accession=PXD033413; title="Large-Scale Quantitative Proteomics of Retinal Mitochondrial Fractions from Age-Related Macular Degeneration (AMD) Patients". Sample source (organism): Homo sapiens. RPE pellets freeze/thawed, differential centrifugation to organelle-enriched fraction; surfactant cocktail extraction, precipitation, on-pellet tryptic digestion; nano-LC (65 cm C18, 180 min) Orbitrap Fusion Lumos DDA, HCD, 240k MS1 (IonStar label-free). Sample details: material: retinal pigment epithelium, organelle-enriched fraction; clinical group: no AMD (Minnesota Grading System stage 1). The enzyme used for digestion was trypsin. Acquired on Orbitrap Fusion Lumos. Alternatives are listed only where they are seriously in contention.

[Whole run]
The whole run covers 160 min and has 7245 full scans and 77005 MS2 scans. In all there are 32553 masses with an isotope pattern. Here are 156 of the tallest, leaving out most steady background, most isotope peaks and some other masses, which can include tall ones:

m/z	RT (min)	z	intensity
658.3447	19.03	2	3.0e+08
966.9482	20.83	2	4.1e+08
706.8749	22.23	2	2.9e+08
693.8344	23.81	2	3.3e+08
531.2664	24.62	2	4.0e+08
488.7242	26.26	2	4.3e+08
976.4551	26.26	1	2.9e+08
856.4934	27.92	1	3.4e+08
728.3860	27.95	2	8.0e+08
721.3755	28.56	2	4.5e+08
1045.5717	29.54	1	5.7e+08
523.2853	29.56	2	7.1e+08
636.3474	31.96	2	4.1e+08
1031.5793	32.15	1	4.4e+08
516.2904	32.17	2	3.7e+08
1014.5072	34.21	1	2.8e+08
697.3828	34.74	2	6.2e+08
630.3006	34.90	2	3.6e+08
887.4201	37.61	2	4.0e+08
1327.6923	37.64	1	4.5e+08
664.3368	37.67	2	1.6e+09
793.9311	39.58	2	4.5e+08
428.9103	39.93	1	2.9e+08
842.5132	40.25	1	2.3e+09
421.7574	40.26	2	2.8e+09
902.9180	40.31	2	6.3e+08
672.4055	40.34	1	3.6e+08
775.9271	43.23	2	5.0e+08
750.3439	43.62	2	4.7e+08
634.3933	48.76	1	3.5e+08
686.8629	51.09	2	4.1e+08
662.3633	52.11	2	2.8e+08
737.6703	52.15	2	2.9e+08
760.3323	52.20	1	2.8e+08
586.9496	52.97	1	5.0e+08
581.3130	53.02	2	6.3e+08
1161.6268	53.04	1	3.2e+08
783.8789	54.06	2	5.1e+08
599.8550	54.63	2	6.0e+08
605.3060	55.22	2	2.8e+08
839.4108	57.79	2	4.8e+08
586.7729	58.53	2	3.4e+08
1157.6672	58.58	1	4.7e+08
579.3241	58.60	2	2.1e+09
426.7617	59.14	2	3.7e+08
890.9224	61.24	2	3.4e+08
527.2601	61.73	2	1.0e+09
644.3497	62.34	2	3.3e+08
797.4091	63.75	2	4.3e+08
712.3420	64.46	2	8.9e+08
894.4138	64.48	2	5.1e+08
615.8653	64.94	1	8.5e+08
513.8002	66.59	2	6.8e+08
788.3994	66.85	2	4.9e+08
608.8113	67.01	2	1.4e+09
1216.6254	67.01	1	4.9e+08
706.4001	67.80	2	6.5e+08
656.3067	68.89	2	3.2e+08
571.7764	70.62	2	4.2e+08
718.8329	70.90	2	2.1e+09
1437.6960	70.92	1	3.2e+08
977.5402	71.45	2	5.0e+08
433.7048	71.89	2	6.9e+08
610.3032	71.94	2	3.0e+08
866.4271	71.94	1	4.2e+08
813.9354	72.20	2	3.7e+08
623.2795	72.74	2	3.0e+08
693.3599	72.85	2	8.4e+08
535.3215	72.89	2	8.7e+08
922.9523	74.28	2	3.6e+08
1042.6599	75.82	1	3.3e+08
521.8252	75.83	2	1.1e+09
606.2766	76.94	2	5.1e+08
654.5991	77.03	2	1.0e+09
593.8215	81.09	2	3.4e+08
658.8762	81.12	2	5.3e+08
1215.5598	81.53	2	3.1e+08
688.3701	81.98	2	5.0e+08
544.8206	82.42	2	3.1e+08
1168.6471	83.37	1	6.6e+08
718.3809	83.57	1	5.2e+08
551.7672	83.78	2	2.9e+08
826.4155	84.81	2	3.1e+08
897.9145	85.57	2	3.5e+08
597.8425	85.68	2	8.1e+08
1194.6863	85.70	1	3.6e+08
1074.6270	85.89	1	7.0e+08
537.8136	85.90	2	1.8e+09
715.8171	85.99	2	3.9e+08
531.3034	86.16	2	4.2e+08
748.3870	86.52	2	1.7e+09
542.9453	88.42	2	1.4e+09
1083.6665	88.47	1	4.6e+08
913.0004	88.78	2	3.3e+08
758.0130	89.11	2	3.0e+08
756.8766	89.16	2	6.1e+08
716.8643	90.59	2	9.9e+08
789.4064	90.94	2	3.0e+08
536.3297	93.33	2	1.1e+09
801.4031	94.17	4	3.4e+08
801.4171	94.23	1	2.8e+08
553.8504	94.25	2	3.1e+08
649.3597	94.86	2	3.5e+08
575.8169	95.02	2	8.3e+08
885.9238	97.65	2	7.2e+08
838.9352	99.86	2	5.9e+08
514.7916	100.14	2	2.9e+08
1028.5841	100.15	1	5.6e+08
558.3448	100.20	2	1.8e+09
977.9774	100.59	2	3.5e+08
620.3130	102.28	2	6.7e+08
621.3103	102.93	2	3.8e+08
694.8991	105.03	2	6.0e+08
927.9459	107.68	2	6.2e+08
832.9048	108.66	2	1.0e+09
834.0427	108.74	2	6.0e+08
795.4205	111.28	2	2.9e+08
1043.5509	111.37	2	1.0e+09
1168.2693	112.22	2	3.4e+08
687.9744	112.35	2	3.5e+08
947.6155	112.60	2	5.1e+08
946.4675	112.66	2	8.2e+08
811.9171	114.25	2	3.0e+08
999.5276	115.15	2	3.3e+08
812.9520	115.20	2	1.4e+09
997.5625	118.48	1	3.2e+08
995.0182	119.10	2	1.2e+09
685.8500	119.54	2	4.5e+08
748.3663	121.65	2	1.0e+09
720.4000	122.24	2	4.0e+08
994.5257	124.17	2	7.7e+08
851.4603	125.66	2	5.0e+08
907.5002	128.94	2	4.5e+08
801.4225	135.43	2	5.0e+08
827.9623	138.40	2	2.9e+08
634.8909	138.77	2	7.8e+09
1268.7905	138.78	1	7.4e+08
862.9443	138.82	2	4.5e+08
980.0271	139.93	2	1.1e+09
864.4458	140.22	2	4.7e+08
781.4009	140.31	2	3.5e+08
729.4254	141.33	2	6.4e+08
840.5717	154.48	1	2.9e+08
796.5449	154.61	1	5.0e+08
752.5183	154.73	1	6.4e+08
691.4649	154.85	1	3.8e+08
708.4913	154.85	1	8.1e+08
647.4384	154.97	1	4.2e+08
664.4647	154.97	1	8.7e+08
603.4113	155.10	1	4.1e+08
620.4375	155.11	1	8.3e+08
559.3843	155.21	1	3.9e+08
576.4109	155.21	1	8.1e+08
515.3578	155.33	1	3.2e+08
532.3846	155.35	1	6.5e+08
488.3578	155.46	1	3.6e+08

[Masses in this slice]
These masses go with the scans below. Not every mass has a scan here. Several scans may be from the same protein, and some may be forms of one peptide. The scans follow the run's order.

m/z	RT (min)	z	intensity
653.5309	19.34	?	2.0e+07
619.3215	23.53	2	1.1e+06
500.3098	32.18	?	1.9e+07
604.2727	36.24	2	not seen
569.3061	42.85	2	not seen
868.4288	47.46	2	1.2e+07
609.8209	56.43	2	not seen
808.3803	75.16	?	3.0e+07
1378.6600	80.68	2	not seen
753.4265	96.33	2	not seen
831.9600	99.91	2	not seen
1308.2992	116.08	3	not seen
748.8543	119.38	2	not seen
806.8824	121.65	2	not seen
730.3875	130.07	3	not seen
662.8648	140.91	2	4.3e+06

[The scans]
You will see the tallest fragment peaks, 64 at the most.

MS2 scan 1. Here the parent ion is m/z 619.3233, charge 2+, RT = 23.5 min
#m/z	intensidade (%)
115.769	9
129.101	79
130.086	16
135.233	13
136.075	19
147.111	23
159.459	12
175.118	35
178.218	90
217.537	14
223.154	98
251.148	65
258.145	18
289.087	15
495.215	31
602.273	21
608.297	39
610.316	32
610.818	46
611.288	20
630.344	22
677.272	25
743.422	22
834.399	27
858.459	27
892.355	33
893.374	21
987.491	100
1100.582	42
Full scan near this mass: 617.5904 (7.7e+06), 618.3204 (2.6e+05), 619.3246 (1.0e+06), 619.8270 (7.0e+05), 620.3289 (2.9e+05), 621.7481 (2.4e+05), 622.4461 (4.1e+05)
Putative IDs:
1) HIEDLPEKEK, probability 99%
Ion assignments: y1-H2O+ 129.10, y1-NH3+ 130.09, y1+ 147.11, a2+ 223.15, b2+ 251.15, y2-H2O+ 258.15, b4+ 495.22, b5+ 608.30, precursor-H2O++ 610.32, precursor-H2O++ iso1 610.82, y5+ 630.34, y6+ 743.42, b7+ 834.40, y7+ 858.46, y8+ 987.49, y9+ 1100.58

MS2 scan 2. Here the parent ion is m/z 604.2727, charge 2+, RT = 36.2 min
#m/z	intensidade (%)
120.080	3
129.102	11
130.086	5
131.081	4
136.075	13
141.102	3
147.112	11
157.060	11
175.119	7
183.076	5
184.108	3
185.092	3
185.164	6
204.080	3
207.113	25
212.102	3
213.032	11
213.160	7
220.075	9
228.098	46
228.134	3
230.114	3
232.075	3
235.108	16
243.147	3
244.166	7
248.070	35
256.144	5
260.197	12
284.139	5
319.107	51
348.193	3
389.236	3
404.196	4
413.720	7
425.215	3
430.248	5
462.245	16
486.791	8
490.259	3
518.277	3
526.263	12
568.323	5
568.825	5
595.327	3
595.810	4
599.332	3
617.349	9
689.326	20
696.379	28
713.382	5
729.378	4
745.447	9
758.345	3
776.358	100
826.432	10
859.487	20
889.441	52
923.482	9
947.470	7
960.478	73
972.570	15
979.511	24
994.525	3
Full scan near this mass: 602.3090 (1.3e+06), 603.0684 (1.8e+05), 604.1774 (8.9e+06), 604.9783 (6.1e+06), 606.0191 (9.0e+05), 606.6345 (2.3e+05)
Putative IDs:
1) SC[Carbamidomethyl]AISYTSYR, probability 99%
Ion assignments: Imm-Y 136.08, y1+ 175.12, int. C[Carbamidomethyl]A-CO 204.08, a2+ 220.08, int. C[Carbamidomethyl]A 232.08, b2+ 248.07, b3+ 319.11, y3+ 425.22, y4+ 526.26, y5+ 689.33, y6-H2O+ 758.35, y6+ 776.36, y7+ 889.44, y8+ 960.48

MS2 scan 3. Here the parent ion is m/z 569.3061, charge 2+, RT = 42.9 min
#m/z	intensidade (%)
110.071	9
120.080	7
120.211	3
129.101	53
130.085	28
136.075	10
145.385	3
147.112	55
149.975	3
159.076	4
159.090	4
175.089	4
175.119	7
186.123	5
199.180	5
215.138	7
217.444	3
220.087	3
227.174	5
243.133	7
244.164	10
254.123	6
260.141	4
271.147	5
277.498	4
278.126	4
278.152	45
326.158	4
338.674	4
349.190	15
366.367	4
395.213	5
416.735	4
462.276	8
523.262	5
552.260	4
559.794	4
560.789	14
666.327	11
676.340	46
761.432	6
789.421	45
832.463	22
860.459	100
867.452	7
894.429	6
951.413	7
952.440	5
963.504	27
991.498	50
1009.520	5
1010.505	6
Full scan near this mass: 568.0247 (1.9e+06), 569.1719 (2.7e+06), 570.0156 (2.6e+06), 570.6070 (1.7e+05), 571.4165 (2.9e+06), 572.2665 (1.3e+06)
Putative IDs:
1) NRLYELAMK, probability 99%
Ion assignments: y1-H2O+ 129.10, y1-NH3+ 130.09, Imm-Y 136.08, y1+ 147.11, int. EL-CO 215.14, int. EL 243.13, b2-NH3+ 254.12, y2-H2O+ 260.14, b2+ 271.15, y2+ 278.15, b5++ 338.67, y3+ 349.19, b6++ 395.21, y4+ 462.28, precursor-NH3++ 560.79, b5+ 676.34, a6+ 761.43, b6+ 789.42, a7+ 832.46, b7+ 860.46, y7+ 867.45, a8+ 963.50, b8+ 991.50

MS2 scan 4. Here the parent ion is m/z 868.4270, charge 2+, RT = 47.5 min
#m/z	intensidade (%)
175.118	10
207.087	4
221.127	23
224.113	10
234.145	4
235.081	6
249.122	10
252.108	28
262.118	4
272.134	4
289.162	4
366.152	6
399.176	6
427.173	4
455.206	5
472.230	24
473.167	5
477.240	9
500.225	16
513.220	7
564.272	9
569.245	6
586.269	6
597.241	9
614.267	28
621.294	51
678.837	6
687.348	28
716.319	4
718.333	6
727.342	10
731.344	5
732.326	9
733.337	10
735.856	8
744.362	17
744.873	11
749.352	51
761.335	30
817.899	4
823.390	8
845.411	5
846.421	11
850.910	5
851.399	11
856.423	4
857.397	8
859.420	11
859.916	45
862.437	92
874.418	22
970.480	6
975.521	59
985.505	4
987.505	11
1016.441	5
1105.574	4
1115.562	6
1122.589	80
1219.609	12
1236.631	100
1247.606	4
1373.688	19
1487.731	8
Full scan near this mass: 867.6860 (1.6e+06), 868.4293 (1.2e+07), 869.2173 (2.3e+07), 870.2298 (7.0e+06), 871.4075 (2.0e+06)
Putative IDs:
1) TFNHNFILQGSSTNR, probability 99%
Ion assignments: y1+ 175.12, a2+ 221.13, int. NH-CO 224.11, b2+ 249.12, int. NH 252.11, int. FN 262.12, y2-NH3+ 272.13, y2+ 289.16, int. NHN 366.15, int. FNH 399.18, a4+ 472.23, y4+ 477.24, b4+ 500.23, int. FNHN 513.22, y5+ 564.27, a5+ 586.27, b5-NH3+ 597.24, b5+ 614.27, y6+ 621.29, y12-NH3++ 678.84, y12++ 687.35, y7-H2O+ 731.34, y7-NH3+ 732.33, a6+ 733.34, y13-NH3++ 735.86, y7+ 749.35, b6+ 761.34, y14++ 817.90, y8-NH3+ 845.41, a7+ 846.42, b7-NH3+ 857.40, precursor-H2O++ 859.42, precursor-NH3++ 859.92, y8+ 862.44, b7+ 874.42, b8-NH3+ 970.48, y9+ 975.52, b8+ 987.51, b9+ 1115.56, y10+ 1122.59, y11-NH3+ 1219.61, y11+ 1236.63, y12+ 1373.69, y13+ 1487.73

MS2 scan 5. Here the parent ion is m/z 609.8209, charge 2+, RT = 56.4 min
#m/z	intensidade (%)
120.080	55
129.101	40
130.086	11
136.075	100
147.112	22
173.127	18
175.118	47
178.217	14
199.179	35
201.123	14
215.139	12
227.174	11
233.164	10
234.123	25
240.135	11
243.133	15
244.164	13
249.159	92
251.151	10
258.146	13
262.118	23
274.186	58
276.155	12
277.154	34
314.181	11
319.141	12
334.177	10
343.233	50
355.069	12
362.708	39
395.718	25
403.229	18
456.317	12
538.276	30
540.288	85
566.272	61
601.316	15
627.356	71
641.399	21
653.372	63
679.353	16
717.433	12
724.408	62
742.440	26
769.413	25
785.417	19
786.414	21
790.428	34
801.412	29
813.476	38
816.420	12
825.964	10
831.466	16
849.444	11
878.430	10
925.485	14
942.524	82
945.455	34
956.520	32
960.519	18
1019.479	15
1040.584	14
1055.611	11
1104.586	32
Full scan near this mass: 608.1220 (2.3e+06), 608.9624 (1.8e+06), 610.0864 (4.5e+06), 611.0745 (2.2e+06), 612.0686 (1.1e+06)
Putative IDs:
1) [Gln->pyro-Glu]-QGIFHIHEVR, probability 99%
Ion assignments: Imm-F 120.08, y1+ 175.12, y2+ 274.19, y6++ 395.72, y3+ 403.23, a5+ 538.28, y4+ 540.29, b5+ 566.27, y5+ 653.37, b6+ 679.35, y6+ 790.43, b7+ 816.42, b8+ 945.46

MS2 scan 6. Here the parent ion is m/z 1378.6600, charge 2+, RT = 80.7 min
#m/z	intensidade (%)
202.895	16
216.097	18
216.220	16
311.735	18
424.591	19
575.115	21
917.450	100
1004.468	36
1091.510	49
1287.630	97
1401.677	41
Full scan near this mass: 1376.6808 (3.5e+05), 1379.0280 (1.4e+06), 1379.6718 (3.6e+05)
Putative IDs:
1) SQLPTLEQDGGTQNPVSSPGMSQELR, probability 60%
Ion assignments: b2+ 216.10, y8+ 917.45, y9+ 1004.47, y10+ 1091.51, y12+ 1287.63, y13+ 1401.68

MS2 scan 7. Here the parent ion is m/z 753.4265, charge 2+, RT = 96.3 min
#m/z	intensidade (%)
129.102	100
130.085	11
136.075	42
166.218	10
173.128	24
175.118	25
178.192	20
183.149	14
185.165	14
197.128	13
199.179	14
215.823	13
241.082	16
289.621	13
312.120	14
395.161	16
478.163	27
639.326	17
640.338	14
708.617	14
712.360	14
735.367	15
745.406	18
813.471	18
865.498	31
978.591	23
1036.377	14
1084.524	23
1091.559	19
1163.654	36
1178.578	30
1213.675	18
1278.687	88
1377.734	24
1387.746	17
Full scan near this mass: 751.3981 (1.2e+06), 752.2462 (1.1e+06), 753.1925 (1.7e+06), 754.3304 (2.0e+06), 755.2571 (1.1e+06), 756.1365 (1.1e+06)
Putative IDs:
1) KVDGQLLLMAVYR, probability 99%
Ion assignments: Imm-Y 136.08, y1+ 175.12, y5+ 639.33, y7+ 865.50, y8+ 978.59, y10+ 1163.65, y11+ 1278.69, y12+ 1377.73

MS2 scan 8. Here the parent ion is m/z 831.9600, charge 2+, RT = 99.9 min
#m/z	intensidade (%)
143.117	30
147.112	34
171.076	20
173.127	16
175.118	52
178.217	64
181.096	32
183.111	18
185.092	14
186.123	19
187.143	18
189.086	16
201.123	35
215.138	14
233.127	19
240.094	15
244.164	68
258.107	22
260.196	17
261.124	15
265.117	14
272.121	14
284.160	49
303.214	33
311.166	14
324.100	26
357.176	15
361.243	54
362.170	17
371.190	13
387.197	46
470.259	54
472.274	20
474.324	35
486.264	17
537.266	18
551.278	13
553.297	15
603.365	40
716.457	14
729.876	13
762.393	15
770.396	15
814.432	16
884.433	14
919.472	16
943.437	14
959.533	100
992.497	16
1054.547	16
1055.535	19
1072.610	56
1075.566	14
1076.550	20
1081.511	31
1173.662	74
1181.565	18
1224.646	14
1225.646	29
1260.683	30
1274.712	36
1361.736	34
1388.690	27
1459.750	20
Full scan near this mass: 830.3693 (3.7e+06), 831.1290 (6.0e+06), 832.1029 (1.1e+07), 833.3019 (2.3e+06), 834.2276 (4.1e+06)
Putative IDs:
1) LSTSTTIENIEITIK, probability 99%
Ion assignments: y1+ 147.11, a2+ 173.13, b2-H2O+ 183.11, b2+ 201.12, y2+ 260.20, b3-H2O+ 284.16, int. IEN 357.18, y3+ 361.24, b4-H2O+ 371.19, int. IENI 470.26, y4+ 474.32, y5+ 603.37, y6+ 716.46, y8+ 959.53, y9+ 1072.61, y10+ 1173.66, y11+ 1274.71, y12+ 1361.74

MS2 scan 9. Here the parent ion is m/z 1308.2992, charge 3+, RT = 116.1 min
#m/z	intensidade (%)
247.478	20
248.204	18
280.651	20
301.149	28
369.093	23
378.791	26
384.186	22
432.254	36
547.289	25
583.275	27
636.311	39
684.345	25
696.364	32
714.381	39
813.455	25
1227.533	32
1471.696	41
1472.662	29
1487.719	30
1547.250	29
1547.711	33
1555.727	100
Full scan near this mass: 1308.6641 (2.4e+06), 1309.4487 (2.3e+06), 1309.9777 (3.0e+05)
Putative IDs:
1) LSAAATQAVPAPNQQPEVFC[Carbamidomethyl]NQIFINNEWHDAVSR, probability 60%
Ion assignments: int. ATQ 301.15, y4+ 432.25, y5+ 547.29, int. PAPNQQ 636.31, y6+ 684.35, b8-H2O+ 696.36, b8+ 714.38, b9+ 813.46, y10+ 1227.53, y24++ 1471.70, y12+ 1487.72, y26++ 1555.73

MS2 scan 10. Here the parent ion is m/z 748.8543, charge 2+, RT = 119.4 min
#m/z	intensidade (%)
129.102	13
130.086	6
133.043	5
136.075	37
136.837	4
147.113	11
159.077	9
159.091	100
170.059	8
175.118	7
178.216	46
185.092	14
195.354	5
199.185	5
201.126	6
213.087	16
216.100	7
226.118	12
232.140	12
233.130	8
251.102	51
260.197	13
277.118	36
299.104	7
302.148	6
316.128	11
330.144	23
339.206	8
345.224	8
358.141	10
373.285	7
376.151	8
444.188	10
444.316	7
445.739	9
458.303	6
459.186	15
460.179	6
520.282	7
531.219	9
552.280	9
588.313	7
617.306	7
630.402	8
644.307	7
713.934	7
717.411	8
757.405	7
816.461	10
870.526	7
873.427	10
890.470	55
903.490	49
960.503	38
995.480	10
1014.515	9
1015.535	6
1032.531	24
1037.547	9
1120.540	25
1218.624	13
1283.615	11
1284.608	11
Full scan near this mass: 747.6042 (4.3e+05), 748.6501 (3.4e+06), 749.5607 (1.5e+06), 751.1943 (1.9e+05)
Putative IDs:
1) DYWESGEWAIIK, probability 99%
Ion assignments: y1-H2O+ 129.10, y1-NH3+ 130.09, Imm-Y 136.08, y1+ 147.11, Imm-W 159.09, a2+ 251.10, y2+ 260.20, y3+ 373.29, int. GEWA 444.19, y4+ 444.32, int. WESG 460.18, y5+ 630.40, y7+ 816.46, y8+ 903.49, y9-H2O+ 1014.52, y9+ 1032.53, y10+ 1218.62
Likely co-fragmented peptide: DPYC[Carbamidomethyl]GWC[Carbamidomethyl]VLLGR/2 at m/z 748.34, with y1+ 175.12, b2+ 213.09, y2+ 232.14, y3+ 345.22, b3+ 376.15, y6+ 717.41, y8+ 960.50, y9+ 1120.54

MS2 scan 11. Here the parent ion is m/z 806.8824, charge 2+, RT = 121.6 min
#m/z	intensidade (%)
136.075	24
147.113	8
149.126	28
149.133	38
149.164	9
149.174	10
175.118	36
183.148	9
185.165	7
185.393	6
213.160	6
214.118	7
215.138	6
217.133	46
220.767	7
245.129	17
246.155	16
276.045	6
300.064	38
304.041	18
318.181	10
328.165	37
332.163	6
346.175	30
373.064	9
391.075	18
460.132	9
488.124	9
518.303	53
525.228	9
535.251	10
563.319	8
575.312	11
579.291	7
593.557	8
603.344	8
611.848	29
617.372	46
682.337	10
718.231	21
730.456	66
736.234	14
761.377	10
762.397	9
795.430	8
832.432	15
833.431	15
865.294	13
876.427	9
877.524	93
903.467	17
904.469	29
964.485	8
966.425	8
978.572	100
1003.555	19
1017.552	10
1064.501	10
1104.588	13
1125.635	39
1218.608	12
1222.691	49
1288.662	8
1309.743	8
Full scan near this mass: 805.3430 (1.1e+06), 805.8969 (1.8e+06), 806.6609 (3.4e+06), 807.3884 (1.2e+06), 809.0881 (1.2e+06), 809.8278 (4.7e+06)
Putative IDs:
1) C[Pyro-carbamidomethyl]C[Carbamidomethyl]SPFTFLVNTKR, probability 90%
Ion assignments: y1+ 175.12, int. LV-CO 185.17, int. LV 213.16, int. VN 214.12, int. PF-CO 217.13, int. PF 245.13, a2+ 276.05, b2+ 304.04, int. PFT-H2O 328.17, int. PFT 346.18, b3-H2O+ 373.06, b3+ 391.08, a4+ 460.13, b4+ 488.12, y4+ 518.30, y9++ 563.32, y10++ 611.85, y5+ 617.37, b6-H2O+ 718.23, y6+ 730.46, b6+ 736.23, b7-H2O+ 865.29, y7+ 877.52, y8+ 978.57, y9+ 1125.64, y10+ 1222.69

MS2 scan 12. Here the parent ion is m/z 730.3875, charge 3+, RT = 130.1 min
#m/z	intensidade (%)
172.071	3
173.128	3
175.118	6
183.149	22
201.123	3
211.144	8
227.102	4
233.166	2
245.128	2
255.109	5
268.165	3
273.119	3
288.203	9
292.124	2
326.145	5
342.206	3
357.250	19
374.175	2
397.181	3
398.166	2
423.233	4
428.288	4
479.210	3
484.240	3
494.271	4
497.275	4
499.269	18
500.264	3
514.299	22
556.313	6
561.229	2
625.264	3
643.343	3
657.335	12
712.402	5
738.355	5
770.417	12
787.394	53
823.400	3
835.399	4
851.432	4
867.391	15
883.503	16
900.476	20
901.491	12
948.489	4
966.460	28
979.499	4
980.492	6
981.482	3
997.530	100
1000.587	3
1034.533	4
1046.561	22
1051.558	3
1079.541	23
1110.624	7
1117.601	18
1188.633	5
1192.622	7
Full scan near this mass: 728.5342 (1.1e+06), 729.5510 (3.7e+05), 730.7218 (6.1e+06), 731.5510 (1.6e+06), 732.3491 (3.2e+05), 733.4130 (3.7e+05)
Putative IDs:
1) MKDSYIEVLLPLGSEPELR, probability 99%
Ion assignments: y1+ 175.12, int. LP-CO 183.15, int. LP 211.14, int. EP 227.10, int. PLG 268.17, y2+ 288.20, int. DSYI 479.21, int. PLGSE 484.24, y4-NH3+ 497.28, y9++ 499.27, y4+ 514.30, b5+ 625.26, y5+ 643.34, b6+ 738.36, y7+ 787.39, b7+ 867.39, y8+ 900.48, b8+ 966.46, y9+ 997.53, b9+ 1079.54, y10+ 1110.62, b10+ 1192.62
Likely co-fragmented peptide: GNTAAYLLYAFTR/2 at m/z 730.88, with b2+ 172.07, b3+ 273.12, y3+ 423.23, y4+ 494.27, y5+ 657.34, y6+ 770.42, y7+ 883.50, y8+ 1046.56, y9+ 1117.60, y10+ 1188.63

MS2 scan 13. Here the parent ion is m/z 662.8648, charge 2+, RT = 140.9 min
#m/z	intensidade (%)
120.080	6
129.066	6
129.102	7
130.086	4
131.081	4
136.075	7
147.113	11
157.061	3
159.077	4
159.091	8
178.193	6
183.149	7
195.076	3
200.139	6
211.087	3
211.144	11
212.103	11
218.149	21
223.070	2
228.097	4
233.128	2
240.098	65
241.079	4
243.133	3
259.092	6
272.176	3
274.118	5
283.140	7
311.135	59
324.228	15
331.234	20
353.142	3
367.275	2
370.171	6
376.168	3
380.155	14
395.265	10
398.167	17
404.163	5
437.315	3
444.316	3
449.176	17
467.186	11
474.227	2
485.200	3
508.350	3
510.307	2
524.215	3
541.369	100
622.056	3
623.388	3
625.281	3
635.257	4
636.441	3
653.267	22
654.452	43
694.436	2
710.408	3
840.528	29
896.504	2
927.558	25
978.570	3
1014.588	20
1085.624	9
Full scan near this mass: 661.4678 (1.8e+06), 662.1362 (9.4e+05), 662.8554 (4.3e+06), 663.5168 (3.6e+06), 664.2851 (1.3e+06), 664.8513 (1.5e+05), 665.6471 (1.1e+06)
Putative IDs:
1) [Gln->pyro-Glu]-QQASSWLPLLAK, probability 99%
Ion assignments: y1-H2O+ 129.10, y1-NH3+ 130.09, int. AS-CO 131.08, y1+ 147.11, int. AS 159.08, Imm-W 159.09, int. LP-CO 183.15, y2-H2O+ 200.14, int. LP 211.14, a2+ 212.10, y2+ 218.15, b2-NH3+ 223.07, b2+ 240.10, int. SW 274.12, a3+ 283.14, b3+ 311.14, int. LPL 324.23, y3+ 331.23, a4+ 370.17, b4-H2O+ 380.16, int. PLLA 395.27, b4+ 398.17, int. LPLL 437.32, y4+ 444.32, b5-H2O+ 467.19, b5+ 485.20, int. WLPL 510.31, y5+ 541.37, b6-H2O+ 653.27, y6+ 654.45, y7+ 840.53, y8+ 927.56, y9+ 1014.59, y10+ 1085.62

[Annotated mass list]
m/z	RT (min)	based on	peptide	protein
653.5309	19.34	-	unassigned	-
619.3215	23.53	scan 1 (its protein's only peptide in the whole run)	HIEDLPEKEK	GNG11 (rests on one peptide)
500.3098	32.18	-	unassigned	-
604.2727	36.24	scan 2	SC[Carbamidomethyl]AISYTSYR	LSS
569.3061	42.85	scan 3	NRLYELAMK	MYRIP
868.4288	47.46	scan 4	TFNHNFILQGSSTNR	MYRIP
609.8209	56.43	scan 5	[Gln->pyro-Glu]-QGIFHIHEVR	ACOT9
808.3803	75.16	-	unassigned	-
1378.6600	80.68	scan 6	SQLPTLEQDGGTQNPVSSPGMSQELR (uncertain)	YAP1, if the peptide is right
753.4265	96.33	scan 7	KVDGQLLLMAVYR	SFRP5
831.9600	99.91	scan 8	LSTSTTIENIEITIK	ADD3
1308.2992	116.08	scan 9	LSAAATQAVPAPNQQPEVFC[Carbamidomethyl]NQIFINNEWHDAVSR (uncertain)	ALDH2, if the peptide is right
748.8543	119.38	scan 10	DYWESGEWAIIK	CHRNA3
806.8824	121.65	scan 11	C[Pyro-carbamidomethyl]C[Carbamidomethyl]SPFTFLVNTKR	MYRIP
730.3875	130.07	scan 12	MKDSYIEVLLPLGSEPELR	ACOT9
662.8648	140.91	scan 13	[Gln->pyro-Glu]-QQASSWLPLLAK	SFRP5

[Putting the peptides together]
- Scans 3, 4 and 11: 3 peptides of Rab effector MyRIP (MYRIP, Q8NFW9). These scans cover residues 67-79, 585-593 and 823-837 of its 859 residues.
- Scans 5 and 12: 2 peptides of Acyl-coenzyme A thioesterase 9, mitochondrial (ACOT9, Q9Y305). These scans cover residues 32-41 and 83-101 of its 439 residues.
- Scans 7 and 13: 2 peptides of Secreted frizzled-related protein 5 (SFRP5, Q5T4F7). These scans cover residues 87-98 and 271-283 of its 317 residues.